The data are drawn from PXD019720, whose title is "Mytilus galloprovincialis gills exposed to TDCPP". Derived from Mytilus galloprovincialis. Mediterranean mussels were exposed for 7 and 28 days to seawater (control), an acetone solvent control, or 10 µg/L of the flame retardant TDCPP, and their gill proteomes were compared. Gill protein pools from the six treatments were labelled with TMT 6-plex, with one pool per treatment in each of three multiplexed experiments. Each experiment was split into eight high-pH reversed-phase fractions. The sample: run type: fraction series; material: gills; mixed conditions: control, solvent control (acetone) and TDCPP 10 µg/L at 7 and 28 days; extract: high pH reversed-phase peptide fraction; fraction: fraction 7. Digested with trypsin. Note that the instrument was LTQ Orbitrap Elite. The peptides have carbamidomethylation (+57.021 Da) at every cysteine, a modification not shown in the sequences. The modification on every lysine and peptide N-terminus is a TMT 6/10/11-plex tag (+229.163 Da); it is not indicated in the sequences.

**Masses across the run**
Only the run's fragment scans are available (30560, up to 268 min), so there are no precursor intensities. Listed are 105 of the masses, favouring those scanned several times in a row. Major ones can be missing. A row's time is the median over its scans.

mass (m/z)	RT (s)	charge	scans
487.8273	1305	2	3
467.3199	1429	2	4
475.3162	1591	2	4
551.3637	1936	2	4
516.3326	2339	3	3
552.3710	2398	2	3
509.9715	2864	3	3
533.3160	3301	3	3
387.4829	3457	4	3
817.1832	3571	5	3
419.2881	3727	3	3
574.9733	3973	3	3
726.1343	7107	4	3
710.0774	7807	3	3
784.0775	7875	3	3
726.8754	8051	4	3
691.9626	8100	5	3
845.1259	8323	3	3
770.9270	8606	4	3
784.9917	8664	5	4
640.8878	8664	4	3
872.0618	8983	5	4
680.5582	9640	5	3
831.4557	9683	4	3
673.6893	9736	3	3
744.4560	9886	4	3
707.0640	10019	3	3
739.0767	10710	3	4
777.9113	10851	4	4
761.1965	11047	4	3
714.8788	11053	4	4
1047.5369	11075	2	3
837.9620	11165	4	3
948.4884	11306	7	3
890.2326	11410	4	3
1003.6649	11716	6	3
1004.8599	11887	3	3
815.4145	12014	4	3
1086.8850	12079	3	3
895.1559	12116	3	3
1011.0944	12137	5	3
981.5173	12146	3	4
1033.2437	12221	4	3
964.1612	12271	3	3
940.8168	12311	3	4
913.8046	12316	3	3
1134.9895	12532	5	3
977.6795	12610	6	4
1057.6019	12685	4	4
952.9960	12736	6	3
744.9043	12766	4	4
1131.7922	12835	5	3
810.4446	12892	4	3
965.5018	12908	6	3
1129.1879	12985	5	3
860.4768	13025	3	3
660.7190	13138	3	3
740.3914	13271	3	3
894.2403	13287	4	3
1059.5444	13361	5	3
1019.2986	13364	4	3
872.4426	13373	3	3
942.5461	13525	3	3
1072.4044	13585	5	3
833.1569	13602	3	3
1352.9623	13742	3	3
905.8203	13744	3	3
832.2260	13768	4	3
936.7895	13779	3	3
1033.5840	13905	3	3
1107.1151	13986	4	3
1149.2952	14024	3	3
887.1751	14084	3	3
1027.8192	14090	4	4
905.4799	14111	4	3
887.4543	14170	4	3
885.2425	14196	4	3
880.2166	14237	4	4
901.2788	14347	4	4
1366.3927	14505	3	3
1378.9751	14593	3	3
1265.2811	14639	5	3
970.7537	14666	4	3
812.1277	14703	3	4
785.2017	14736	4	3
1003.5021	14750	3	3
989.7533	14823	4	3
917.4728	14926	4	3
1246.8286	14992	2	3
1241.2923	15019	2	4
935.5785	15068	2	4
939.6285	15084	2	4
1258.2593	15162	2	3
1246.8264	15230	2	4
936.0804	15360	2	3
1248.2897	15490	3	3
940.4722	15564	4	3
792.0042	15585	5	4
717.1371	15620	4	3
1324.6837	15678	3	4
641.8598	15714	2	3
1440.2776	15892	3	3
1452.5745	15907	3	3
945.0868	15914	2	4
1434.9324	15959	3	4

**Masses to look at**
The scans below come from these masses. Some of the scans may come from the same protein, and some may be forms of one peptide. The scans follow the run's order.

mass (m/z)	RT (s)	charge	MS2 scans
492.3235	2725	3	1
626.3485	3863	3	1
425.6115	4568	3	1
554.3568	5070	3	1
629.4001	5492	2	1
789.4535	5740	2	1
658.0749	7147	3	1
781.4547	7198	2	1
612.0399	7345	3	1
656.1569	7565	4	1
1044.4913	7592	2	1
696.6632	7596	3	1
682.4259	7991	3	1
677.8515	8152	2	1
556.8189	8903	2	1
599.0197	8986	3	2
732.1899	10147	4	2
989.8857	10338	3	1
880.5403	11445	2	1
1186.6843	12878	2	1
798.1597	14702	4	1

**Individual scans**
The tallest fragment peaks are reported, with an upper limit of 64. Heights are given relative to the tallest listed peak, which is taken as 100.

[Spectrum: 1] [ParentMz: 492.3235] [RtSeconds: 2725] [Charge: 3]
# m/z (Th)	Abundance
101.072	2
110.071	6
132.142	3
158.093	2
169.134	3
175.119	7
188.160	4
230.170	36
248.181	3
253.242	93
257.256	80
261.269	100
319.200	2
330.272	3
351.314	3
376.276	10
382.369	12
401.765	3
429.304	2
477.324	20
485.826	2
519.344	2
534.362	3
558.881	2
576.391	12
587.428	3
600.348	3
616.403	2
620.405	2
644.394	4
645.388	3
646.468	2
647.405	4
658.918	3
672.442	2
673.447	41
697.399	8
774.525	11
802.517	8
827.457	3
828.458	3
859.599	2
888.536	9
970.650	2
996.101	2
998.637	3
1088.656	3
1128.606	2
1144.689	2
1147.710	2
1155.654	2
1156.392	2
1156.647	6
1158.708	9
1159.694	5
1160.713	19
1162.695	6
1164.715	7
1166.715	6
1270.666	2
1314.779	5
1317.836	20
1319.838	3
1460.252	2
Interpretation: KSQPVTK
Confidence: very high, 99%
From: Uncharacterized protein (MGAL_10B078246, A0A8B6HCY5)
Peak annotations: y4 = 673.447; intact tag = 230.170; y2 = 477.324; y3 = 576.391; a3 = 774.525; y1 = 376.276; y6 = 888.536; b3 = 802.517; b3^2 = 401.765; b1 = 587.428; b5 = 998.637; a5 = 970.650; a2 = 646.468; imm Q = 101.072

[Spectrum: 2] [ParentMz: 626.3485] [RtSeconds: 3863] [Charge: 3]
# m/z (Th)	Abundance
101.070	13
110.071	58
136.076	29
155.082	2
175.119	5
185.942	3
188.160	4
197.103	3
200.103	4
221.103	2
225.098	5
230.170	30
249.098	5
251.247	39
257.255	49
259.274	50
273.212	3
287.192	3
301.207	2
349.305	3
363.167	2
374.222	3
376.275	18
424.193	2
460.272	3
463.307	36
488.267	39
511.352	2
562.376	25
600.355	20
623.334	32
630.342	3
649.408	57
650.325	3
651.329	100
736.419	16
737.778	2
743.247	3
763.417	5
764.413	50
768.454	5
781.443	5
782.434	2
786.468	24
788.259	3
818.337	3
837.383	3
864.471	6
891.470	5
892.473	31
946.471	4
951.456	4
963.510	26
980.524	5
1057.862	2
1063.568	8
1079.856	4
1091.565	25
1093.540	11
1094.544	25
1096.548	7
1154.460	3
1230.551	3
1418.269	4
Interpretation: GSNYIQAQHSVSK
Confidence: very high, 99%
From: Phosphatidylinositol-4,5-bisphosphate 3-kinase (MGAL_10B022355, A0A8B6BRR8)
Peak annotations: b4 = 651.329; imm H = 110.071; y4 = 649.408; b5 = 764.413; b3 = 488.267; y2 = 463.307; a4 = 623.334; b6 = 892.473; intact tag = 230.170; imm Y = 136.076; b7 = 963.510; b8 = 1091.565; y3 = 562.376; y5 = 786.468; y1 = 376.275; a5 = 736.419; imm Q = 101.070; a8 = 1063.568; a6 = 864.471; y5-H2O = 768.454; int. HS = 225.098; int. QA = 200.103; a3 = 460.272; int. HS-CO = 197.103; b2 = 374.222; b1 = 287.192; int. AQHS = 424.193

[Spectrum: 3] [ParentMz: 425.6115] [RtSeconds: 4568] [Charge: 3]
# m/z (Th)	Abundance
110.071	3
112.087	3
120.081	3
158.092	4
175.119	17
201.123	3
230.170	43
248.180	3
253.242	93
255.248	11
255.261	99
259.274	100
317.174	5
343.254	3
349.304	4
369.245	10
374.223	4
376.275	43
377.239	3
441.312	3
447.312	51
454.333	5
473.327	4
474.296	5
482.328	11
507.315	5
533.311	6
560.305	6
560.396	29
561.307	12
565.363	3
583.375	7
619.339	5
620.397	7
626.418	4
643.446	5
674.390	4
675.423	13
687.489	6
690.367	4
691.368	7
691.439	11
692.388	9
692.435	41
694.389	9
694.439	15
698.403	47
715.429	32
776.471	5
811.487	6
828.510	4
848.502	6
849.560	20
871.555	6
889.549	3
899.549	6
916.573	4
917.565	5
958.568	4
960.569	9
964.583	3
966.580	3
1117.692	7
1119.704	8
Interpretation: RITDLAK
Confidence: very high, 99%
From: ATP synthase F1 subunit epsilon (MGAL_10B039560, A0A8B6FYK5)
Peak annotations: y2 = 447.312; b4-NH3 = 698.403; y1 = 376.275; intact tag = 230.170; b4 = 715.429; y3 = 560.396; y4 = 675.423; b2-NH3 = 482.328; b3-NH3 = 583.375; b6 = 899.549; b5-NH3 = 811.487; a6 = 871.555; y5 = 776.471; b5 = 828.510; imm R-NH3 = 112.087; y6 = 889.549

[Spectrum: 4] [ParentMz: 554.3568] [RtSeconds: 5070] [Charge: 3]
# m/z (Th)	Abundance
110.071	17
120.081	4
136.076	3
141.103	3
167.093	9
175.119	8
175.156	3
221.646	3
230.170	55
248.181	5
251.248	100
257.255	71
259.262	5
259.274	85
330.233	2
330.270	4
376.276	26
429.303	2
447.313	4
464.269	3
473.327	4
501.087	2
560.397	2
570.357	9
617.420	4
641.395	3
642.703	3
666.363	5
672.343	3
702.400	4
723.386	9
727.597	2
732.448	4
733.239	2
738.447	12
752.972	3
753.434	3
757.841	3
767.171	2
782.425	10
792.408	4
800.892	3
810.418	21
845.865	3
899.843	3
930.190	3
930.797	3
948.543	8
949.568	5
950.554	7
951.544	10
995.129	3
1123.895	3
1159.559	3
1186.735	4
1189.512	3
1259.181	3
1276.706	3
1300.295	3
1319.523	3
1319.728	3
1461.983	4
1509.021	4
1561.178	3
Interpretation: KTLQDGLAK
Confidence: high, 90%
From: TBC1 domain family member 31 (MGAL_10B025763, A0A8B6GSH5)
Peak annotations: intact tag = 230.170; y1 = 376.276; y2 = 447.313; y5 = 732.448; y4 = 617.420; y2-H2O = 429.303; y3 = 560.397

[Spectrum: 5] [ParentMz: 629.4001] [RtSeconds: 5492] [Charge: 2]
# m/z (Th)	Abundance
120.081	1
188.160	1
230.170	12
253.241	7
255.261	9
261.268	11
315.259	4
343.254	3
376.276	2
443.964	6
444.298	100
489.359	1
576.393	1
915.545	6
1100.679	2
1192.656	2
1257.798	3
Interpretation: LPNQSLK
Confidence: high, 90%
From: Importin subunit alpha (MGAL_10B051708, A0A8B6E1F6)
Peak annotations: intact tag = 230.170; y6 = 915.545; a1 = 315.259; parent = 1257.798; b1 = 343.254; y1 = 376.276; y3 = 576.393; y2 = 489.359

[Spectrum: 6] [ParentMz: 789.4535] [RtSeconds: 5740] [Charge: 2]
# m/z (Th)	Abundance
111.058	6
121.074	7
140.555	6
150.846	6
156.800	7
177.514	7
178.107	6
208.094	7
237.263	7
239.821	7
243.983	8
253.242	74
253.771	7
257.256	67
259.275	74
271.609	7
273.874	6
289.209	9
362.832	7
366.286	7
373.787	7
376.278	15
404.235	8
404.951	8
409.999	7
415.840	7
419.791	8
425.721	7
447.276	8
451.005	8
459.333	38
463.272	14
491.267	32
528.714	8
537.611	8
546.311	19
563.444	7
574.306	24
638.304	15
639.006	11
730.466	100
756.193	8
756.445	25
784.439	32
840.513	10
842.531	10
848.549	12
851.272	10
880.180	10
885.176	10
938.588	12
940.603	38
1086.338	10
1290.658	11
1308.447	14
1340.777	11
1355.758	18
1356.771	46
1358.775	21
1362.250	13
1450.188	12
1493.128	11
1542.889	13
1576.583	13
Interpretation: SSSM[Oxidation]PLPSGLK
Confidence: high, 95%
From: RRM domain-containing protein (MGAL_10B088761, A0A8B6H7K9)
Peak annotations: y5 = 730.466; y7 = 940.603; b3 = 491.267; b6-CH4SO = 784.439; b4-CH4SO = 574.306; b4 = 638.304; y1 = 376.278; a3 = 463.272; a1 = 289.209; b2 = 404.235

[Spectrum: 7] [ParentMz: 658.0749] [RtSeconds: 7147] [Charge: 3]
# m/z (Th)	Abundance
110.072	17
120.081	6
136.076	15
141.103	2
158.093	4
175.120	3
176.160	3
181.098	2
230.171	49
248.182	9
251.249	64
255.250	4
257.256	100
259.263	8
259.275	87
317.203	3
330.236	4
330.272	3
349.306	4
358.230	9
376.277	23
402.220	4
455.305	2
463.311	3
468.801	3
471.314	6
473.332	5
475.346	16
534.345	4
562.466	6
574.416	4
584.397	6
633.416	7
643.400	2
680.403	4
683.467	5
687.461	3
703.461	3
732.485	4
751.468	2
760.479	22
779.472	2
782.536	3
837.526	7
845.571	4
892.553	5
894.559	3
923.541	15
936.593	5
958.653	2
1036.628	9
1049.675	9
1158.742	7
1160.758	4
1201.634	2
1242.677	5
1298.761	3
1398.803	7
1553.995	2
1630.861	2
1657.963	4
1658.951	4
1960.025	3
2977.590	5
Interpretation: SKYVLYGEVVK
Confidence: very high, 99%
From: Uncharacterized protein (MGAL_10B002767, A0A8B6EA18)
Peak annotations: intact tag = 230.171; y1 = 376.277; y5 = 760.479; y2 = 475.346; y6 = 923.541; imm Y = 136.076; y7 = 1036.628; b5 = 1049.675; b3 = 837.526; b8 = 1398.803; b4 = 936.593; y3 = 574.416; b4^2 = 468.801; b1 = 317.203; y9 = 1298.761; y4 = 703.461

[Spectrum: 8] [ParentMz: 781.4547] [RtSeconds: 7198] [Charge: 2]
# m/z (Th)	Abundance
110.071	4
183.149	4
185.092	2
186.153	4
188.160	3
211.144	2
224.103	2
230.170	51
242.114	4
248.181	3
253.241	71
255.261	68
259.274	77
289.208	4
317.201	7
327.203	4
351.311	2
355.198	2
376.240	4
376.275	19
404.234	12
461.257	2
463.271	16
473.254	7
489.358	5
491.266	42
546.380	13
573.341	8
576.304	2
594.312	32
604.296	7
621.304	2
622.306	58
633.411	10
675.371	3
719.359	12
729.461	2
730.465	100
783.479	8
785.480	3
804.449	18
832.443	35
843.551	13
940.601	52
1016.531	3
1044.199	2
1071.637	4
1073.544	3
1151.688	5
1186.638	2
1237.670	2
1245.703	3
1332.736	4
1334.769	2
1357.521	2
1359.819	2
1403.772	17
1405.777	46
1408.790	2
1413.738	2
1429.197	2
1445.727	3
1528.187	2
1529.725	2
Against scan 6, the neutral mass is about 16.00 Da lighter. Shared peaks include that scan's b2, b3, y1, y5 and y7. Moved by the same mass: that scan's b4 to 622.306.
Interpretation: SSSMPLPSGLK
Confidence: very high, 99%
From: RRM domain-containing protein (MGAL_10B088761, A0A8B6H7K9)
Peak annotations: y5 = 730.465; b4 = 622.306; y7 = 940.601; intact tag = 230.170; b3 = 491.266; b6 = 832.443; a4 = 594.312; y1 = 376.275; a6 = 804.449; a3 = 463.271; y3 = 546.380; y6 = 843.551; b2 = 404.234; b5 = 719.359; y4 = 633.411; b3-H2O = 473.254; b4-H2O = 604.296; b1 = 317.201; y2 = 489.358; a1 = 289.208; a2 = 376.240; int. PSG = 242.114; y8 = 1071.637; int. PL-CO = 183.149; b9 = 1073.544; y10 = 1245.703; b8 = 1016.531; int. PSG-H2O = 224.103; int. PS = 185.092; int. LPSG = 355.198; b10 = 1186.638; int. PL = 211.144

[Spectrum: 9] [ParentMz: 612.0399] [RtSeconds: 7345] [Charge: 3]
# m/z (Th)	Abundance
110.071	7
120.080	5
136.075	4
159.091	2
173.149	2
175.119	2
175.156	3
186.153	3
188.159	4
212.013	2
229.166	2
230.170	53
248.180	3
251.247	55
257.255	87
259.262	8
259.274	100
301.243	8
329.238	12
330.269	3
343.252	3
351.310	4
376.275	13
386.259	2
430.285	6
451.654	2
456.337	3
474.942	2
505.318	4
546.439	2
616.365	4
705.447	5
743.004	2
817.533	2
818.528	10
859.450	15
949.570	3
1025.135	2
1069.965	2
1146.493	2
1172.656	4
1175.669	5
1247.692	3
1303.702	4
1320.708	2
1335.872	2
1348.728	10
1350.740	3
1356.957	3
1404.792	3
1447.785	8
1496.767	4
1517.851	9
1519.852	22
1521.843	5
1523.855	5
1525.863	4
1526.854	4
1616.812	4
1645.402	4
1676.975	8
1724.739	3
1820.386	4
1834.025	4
Interpretation: VTWQDLKEK
Confidence: high, 90%
From: RRM domain-containing protein (MGAL_10B088761, A0A8B6H7K9)
Peak annotations: intact tag = 230.170; b5 = 859.450; y1 = 376.275; b1 = 329.238; a1 = 301.243; b2 = 430.285; y2 = 505.318; b3 = 616.365; imm W = 159.091

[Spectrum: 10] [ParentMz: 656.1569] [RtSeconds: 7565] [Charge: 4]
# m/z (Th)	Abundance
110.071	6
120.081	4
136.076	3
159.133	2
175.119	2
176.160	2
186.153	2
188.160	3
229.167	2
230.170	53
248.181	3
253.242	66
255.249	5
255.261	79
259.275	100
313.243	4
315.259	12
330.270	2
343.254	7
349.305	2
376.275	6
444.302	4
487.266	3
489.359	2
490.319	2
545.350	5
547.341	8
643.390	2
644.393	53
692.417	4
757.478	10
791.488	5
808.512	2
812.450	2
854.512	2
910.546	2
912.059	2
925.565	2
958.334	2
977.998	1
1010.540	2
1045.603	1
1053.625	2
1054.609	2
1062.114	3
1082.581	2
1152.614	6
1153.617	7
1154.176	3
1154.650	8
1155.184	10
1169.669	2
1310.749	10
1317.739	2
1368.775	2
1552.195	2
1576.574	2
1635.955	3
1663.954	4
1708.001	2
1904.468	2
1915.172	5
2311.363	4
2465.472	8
Interpretation: ITTFVKEETKLPGNK
Confidence: very high, 99%
From: D-dopachrome decarboxylase (MGAL_10B089457, A0A8B6GY60)
Peak annotations: intact tag = 230.170; y4 = 644.393; a1 = 315.259; y5 = 757.478; y3 = 547.341; b1 = 343.254; y1 = 376.275; b5 = 791.488; b3 = 545.350; b4 = 692.417; imm F = 120.081; b2 = 444.302; y2 = 490.319

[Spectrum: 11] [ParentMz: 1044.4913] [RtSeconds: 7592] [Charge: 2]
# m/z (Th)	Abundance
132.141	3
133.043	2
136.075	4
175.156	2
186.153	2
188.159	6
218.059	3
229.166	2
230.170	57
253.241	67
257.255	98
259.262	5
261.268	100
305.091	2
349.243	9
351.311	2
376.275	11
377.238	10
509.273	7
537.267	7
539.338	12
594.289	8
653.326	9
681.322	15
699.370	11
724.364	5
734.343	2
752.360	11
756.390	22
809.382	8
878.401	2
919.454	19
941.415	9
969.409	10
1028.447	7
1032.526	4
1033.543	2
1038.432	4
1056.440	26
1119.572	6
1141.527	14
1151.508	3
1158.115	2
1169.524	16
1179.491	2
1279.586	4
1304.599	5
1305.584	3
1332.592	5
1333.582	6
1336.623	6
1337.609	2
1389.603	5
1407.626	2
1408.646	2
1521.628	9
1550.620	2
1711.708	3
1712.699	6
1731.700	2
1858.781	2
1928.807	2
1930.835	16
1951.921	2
Interpretation: FCGSAGCSLYGCYK
Confidence: very high, 99%
From: Myticin C (mync_MYTGA, A7DWX0)
Peak annotations: intact tag = 230.170; b8 = 1056.440; y4 = 756.390; y5 = 919.454; b9 = 1169.524; b4 = 681.322; a9 = 1141.527; y2 = 539.338; b5 = 752.360; y1 = 376.275; y3 = 699.370; b7 = 969.409; b1 = 377.238; a7 = 941.415; a1 = 349.243; a4 = 653.326; b6 = 809.382; b3 = 594.289; a8 = 1028.447; a2 = 509.273; b2 = 537.267; y7 = 1119.572; y9 = 1336.623; b13 = 1712.699; b11 = 1389.603; a5 = 724.364; b10 = 1332.592; a10 = 1304.599; b8-H2O = 1038.432; y6 = 1032.526; y8 = 1279.586; imm Y = 136.075; b9-H2O = 1151.508; int. CGS = 305.091; b5-H2O = 734.343; imm C(cam) = 133.043

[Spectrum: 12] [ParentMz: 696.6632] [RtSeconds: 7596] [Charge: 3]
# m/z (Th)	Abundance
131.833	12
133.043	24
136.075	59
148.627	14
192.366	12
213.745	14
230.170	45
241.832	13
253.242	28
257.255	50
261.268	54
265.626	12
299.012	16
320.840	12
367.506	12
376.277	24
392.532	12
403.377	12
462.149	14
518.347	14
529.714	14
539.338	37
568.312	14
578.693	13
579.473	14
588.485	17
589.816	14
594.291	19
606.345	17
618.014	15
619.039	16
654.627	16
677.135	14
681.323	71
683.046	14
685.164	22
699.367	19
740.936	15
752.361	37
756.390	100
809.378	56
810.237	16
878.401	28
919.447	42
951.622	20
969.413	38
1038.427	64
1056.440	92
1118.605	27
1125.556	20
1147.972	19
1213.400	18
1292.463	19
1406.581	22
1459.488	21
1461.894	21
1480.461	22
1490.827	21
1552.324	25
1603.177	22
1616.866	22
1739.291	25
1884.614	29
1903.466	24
Same neutral mass as scan 11, in a different charge state and at about the same time. Recurring here: scan 11's b6, b7, b8, y1, y2, y3, y4 and y5.
Interpretation: FCGSAGCSLYGCYK
Confidence: very high, 99%
From: Myticin C (mync_MYTGA, A7DWX0)
Peak annotations: y4 = 756.390; b8 = 1056.440; b4 = 681.323; b8-H2O = 1038.427; imm Y = 136.075; b6 = 809.378; intact tag = 230.170; y5 = 919.447; b7 = 969.413; b5 = 752.361; y2 = 539.338; imm C(cam) = 133.043; y1 = 376.277; y3 = 699.367; b3 = 594.291

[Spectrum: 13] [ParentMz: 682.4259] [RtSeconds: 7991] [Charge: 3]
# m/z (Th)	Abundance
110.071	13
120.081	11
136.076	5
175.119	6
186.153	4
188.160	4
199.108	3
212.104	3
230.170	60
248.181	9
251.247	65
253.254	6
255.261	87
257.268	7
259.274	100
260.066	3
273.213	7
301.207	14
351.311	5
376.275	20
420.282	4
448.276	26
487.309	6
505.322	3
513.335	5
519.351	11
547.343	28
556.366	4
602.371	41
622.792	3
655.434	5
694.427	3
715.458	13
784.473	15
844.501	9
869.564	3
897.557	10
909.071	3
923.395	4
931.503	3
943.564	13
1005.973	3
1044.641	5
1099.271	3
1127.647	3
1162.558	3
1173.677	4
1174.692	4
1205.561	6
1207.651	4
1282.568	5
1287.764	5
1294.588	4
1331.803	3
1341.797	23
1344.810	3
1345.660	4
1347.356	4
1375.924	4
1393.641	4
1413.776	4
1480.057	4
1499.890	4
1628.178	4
Interpretation: AFVPTKVELPEK
Confidence: very high, 99%
From: X-linked retinitis pigmentosa GTPase regulator (MGAL_10B000172, A0A8B6GPM0)
Peak annotations: intact tag = 230.170; y3 = 602.371; b3 = 547.343; b2 = 448.276; y1 = 376.275; int. PTKVE = 784.473; b1 = 301.207; y4 = 715.458; y6 = 943.564; imm F = 120.081; a3 = 519.351; int. PTKVEL = 897.557; y5 = 844.501; a1 = 273.213; y2-H2O = 487.309; int. VPTK = 655.434; a2 = 420.282; int. PTK = 556.366; y2 = 505.322

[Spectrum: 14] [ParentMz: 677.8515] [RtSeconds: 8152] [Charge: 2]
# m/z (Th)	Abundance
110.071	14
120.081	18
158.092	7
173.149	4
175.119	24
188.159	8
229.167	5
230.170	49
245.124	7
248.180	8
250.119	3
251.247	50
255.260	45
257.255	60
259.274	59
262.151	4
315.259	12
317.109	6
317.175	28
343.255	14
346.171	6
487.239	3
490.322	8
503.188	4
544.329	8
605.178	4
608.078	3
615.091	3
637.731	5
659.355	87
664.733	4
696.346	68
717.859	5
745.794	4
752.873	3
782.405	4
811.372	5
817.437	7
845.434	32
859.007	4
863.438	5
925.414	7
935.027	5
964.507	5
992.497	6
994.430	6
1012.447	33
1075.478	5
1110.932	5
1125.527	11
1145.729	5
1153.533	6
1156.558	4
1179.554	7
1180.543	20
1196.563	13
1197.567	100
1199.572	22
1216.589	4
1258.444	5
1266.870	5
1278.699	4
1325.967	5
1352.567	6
Interpretation: LSGGDWFTSR
Confidence: very high, 99%
From: Serine/threonine-protein phosphatase 2A regulatory subunit A (MGAL_10B028679, A0A8B6HB25)
Peak annotations: b5 = 659.355; y5 = 696.346; intact tag = 230.170; y9 = 1012.447; b6 = 845.434; y1 = 175.119; imm F = 120.081; b1 = 343.255; a1 = 315.259; b4 = 544.329; y1-NH3 = 158.092; y2-NH3 = 245.124; y8 = 925.414; a6 = 817.437; int. SGGD = 317.109; y3-NH3 = 346.171; y9-H2O = 994.430; b7 = 992.497; y6 = 811.372; a7 = 964.507; y2 = 262.151

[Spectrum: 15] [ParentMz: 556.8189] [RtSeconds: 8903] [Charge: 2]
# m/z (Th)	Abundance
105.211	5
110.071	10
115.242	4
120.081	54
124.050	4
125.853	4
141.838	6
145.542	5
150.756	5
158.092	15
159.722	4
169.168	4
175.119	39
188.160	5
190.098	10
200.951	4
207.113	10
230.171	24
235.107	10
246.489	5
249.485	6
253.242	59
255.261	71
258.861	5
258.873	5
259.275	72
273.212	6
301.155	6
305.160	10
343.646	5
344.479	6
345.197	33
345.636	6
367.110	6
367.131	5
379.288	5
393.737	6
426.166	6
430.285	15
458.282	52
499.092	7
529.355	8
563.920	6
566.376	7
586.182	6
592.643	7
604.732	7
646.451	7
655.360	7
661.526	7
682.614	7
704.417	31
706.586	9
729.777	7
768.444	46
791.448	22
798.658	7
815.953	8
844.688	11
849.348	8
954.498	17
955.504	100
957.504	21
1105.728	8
Interpretation: DLVFSFR
Confidence: high, 95%
From: Integrin alpha-2 domain-containing protein (MGAL_10B060260, A0A8B6HGF8)
Peak annotations: imm F = 120.081; b2 = 458.282; y6 = 768.444; y1 = 175.119; b1 = 345.197; b4 = 704.417; intact tag = 230.171; b5 = 791.448; a2 = 430.285; y1-NH3 = 158.092; y2-NH3 = 305.160; a3 = 529.355; y5 = 655.360

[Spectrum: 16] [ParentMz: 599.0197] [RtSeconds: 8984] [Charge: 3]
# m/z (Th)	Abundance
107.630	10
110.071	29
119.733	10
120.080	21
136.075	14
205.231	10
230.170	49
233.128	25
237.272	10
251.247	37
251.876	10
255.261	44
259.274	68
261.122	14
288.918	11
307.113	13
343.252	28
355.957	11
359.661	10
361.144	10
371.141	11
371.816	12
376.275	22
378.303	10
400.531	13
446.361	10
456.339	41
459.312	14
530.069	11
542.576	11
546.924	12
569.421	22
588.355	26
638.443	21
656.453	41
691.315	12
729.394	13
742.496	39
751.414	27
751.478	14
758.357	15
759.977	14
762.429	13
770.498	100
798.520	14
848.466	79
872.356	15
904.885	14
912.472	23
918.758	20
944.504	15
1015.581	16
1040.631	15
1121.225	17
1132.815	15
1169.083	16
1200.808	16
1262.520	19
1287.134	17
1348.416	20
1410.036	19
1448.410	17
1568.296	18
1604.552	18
Interpretation: IIISNIPYEM[Oxidation]K
Confidence: very high, 99%
From: RRM domain-containing protein (MGAL_10B088761, A0A8B6H7K9)
Peak annotations: b5 = 770.498; y5-CH4SO = 848.466; intact tag = 230.170; b2 = 456.339; b4 = 656.453; a5 = 742.496; b1 = 343.252; y4-CH4SO = 751.414; y3-CH4SO = 588.355; y5 = 912.472; b3 = 569.421; y1 = 376.275; b4-H2O = 638.443; imm Y = 136.075; y2-CH4SO = 459.312

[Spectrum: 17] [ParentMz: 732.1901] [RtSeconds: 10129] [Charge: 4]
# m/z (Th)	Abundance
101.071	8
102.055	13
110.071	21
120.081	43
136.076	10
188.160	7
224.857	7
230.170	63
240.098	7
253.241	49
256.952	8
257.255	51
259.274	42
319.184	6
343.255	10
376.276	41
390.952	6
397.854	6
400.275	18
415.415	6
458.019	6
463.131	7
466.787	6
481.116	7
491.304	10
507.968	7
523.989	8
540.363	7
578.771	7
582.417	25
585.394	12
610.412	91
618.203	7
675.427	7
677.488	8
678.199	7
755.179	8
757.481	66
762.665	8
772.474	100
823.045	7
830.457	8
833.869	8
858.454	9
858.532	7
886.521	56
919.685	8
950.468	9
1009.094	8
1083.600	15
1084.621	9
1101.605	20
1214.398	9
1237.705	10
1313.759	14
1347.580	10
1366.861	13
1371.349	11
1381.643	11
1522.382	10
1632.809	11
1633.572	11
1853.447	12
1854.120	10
Interpretation: LGPIFEQSLVQQQVKPALDK
Confidence: very high, 99%
From: Serine/threonine-protein phosphatase 2A regulatory subunit A (MGAL_10B028679, A0A8B6HB25)
Peak annotations: y5 = 772.474; b4 = 610.412; b5 = 757.481; intact tag = 230.170; b6 = 886.521; imm F = 120.081; y1 = 376.276; a4 = 582.417; b8 = 1101.605; b2 = 400.275; b8-H2O = 1083.600; b10 = 1313.759; imm E = 102.055; int. QVK = 585.394; b1 = 343.255; y2 = 491.304; imm Q = 101.071; a6 = 858.532; y4 = 675.427

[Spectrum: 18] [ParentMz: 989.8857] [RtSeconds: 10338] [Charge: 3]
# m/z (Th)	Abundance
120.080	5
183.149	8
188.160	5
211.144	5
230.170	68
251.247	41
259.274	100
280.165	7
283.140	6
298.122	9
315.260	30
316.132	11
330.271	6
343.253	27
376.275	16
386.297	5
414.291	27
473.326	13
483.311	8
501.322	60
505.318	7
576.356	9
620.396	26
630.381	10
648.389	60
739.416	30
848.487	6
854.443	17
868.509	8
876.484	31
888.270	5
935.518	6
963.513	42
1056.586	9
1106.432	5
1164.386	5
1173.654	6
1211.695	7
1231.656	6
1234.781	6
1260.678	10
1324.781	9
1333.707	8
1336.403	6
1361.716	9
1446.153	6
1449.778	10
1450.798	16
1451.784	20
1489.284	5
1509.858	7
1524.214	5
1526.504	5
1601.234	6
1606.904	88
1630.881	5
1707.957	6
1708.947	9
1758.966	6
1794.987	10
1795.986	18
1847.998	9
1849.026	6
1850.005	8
Interpretation: IASFPMSPISTPANLKDYAEK
Confidence: very high, 99%
From: Uncharacterized protein (MGAL_10B053322, A0A8B6FGF4)
Peak annotations: y10 = 1606.904; intact tag = 230.170; b4 = 648.389; b3 = 501.322; b7 = 963.513; b6 = 876.484; a1 = 315.260; y4 = 739.416; b2 = 414.291; b1 = 343.253; a4 = 620.396; y12+i = 1795.986; y5 = 854.443; y1 = 376.275; a3 = 473.326; int. PMS = 316.132; y12 = 1794.987; b4-H2O = 630.381; b10 = 1260.678; y11+i = 1708.947; y3 = 576.356; int. PMS-H2O = 298.122; b11 = 1361.716; y7 = 1324.781; b3-H2O = 483.311; int. PANLKD = 868.509; int. PI-CO = 183.149; y6 = 1211.695; y9 = 1509.858; y3-NH3^2 = 280.165; y2 = 505.318; int. PAN = 283.140; a7 = 935.518; a6 = 848.487; b9 = 1173.654; y11 = 1707.957; a2 = 386.297; imm F = 120.080; int. PI = 211.144

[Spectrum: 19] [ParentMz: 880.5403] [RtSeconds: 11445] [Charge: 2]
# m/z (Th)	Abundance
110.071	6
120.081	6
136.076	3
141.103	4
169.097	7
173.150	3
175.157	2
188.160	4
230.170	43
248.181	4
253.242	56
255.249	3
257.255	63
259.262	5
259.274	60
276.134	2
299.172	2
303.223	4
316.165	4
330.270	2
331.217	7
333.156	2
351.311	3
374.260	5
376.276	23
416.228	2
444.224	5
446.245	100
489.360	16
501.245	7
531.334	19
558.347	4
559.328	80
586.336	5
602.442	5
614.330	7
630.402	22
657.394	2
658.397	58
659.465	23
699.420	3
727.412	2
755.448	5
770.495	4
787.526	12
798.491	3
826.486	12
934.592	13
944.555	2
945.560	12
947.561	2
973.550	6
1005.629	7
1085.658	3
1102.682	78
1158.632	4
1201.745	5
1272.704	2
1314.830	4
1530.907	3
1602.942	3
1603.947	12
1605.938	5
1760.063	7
Interpretation: TDLVPAFQGLLK
Confidence: very high, 99%
From: Serine/threonine-protein phosphatase 2A regulatory subunit A (MGAL_10B028679, A0A8B6HB25)
Peak annotations: b2 = 446.245; b3 = 559.328; y8 = 1102.682; b4 = 658.397; intact tag = 230.170; y4 = 659.465; y1 = 376.276; a4 = 630.402; a3 = 531.334; y2 = 489.360; y6 = 934.592; b6 = 826.486; a7 = 945.560; y5 = 787.526; b1 = 331.217; y7 = 1005.629; int. PAFQGL = 614.330; int. PA = 169.097; parent = 1760.063; int. PAFQG = 501.245; b7 = 973.550; imm F = 120.081; y3 = 602.442; y9 = 1201.745; b5 = 755.448; int. PAFQ = 444.224; a1 = 303.223; y10 = 1314.830; y5-NH3 = 770.495; int. PAF = 316.165; b9 = 1158.632; int. PA-CO = 141.103; y8-NH3 = 1085.658; a6 = 798.491; int. FQG = 333.156; int. FQ = 276.134; int. QGL = 299.172

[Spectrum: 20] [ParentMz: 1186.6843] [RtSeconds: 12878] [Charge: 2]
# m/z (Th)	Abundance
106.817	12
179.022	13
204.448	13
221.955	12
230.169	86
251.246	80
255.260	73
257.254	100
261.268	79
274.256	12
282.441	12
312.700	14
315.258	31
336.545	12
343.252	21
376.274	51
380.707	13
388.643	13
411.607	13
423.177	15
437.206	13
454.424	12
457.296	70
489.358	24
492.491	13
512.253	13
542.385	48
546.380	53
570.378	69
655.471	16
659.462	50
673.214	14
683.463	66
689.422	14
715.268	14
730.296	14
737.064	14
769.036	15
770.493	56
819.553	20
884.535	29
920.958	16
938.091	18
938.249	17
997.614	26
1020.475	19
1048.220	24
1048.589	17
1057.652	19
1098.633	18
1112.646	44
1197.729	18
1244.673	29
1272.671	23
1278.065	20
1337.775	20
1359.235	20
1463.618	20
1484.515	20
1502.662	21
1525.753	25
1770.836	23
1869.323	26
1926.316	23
Interpretation: LNIISNLDCVNEVIGIK
Confidence: very high, 99%
From: Serine/threonine-protein phosphatase 2A regulatory subunit A (MGAL_10B028679, A0A8B6HB25)
Peak annotations: intact tag = 230.169; b2 = 457.296; b3 = 570.378; b4 = 683.463; b5 = 770.493; y3 = 546.380; y1 = 376.274; y4 = 659.462; a3 = 542.385; b8 = 1112.646; a1 = 315.258; a9 = 1244.673; b6 = 884.535; b7 = 997.614; y2 = 489.358; b9 = 1272.671; b1 = 343.252; a4 = 655.471

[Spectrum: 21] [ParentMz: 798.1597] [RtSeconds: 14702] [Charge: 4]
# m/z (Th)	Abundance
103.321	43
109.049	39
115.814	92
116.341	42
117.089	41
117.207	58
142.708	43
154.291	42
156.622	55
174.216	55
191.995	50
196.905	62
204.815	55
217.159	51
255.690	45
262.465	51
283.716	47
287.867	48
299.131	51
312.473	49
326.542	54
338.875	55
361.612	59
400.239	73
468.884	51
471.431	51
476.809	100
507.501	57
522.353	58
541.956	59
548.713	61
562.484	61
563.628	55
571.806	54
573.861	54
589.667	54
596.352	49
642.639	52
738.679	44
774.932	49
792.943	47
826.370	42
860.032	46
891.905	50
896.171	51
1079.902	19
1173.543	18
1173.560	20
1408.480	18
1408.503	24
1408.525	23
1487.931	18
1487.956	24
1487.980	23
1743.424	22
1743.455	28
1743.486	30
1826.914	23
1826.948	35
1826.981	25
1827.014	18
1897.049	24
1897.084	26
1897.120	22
Interpretation: none found

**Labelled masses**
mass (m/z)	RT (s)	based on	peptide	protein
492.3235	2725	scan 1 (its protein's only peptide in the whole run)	KSQPVTK	Uncharacterized protein (A0A8B6HCY5) (rests on one peptide)
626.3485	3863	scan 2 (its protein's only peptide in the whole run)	GSNYIQAQHSVSK	Phosphatidylinositol-4,5-bisphosphate 3-kinase (A0A8B6BRR8) (rests on one peptide)
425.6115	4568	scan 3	RITDLAK	ATP synthase F1 subunit epsilon (A0A8B6FYK5)
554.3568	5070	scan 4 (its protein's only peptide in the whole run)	KTLQDGLAK	TBC1 domain family member 31 (A0A8B6GSH5) (rests on one peptide)
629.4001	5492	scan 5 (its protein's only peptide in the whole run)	LPNQSLK	Importin subunit alpha (A0A8B6E1F6) (rests on one peptide)
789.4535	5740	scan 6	SSSM[Oxidation]PLPSGLK	RRM domain-containing protein (A0A8B6H7K9)
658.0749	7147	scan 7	SKYVLYGEVVK	Uncharacterized protein (A0A8B6EA18)
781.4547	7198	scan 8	SSSMPLPSGLK	RRM domain-containing protein (A0A8B6H7K9)
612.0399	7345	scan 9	VTWQDLKEK	RRM domain-containing protein (A0A8B6H7K9)
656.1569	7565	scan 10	ITTFVKEETKLPGNK	D-dopachrome decarboxylase (A0A8B6GY60)
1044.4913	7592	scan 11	FCGSAGCSLYGCYK	Myticin C (A7DWX0)
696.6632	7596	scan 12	FCGSAGCSLYGCYK	Myticin C (A7DWX0)
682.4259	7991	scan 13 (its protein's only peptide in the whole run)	AFVPTKVELPEK	X-linked retinitis pigmentosa GTPase regulator (A0A8B6GPM0) (rests on one peptide)
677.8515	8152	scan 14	LSGGDWFTSR	Serine/threonine-protein phosphatase 2A regulatory subunit A (A0A8B6HB25)
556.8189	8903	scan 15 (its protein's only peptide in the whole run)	DLVFSFR	Integrin alpha-2 domain-containing protein (A0A8B6HGF8) (rests on one peptide)
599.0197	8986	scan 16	IIISNIPYEM[Oxidation]K	RRM domain-containing protein (A0A8B6H7K9)
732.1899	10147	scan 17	LGPIFEQSLVQQQVKPALDK	Serine/threonine-protein phosphatase 2A regulatory subunit A (A0A8B6HB25)
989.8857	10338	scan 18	IASFPMSPISTPANLKDYAEK	Uncharacterized protein (A0A8B6FGF4)
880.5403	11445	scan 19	TDLVPAFQGLLK	Serine/threonine-protein phosphatase 2A regulatory subunit A (A0A8B6HB25)
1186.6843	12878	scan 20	LNIISNLDCVNEVIGIK	Serine/threonine-protein phosphatase 2A regulatory subunit A (A0A8B6HB25)
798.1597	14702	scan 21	unknown	-

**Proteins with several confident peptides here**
- Scans 6, 8, 9 and 16: 3 peptides of RRM domain-containing protein (MGAL_10B088761, A0A8B6H7K9). These scans cover residues 73-83, 282-292 and 515-523 of its 624 residues.
- Scans 14, 17, 19 and 20: 4 peptides of Serine/threonine-protein phosphatase 2A regulatory subunit A (MGAL_10B028679, A0A8B6HB25). These scans cover residues 136-145, 282-293, 383-399 and 548-567 of its 590 residues.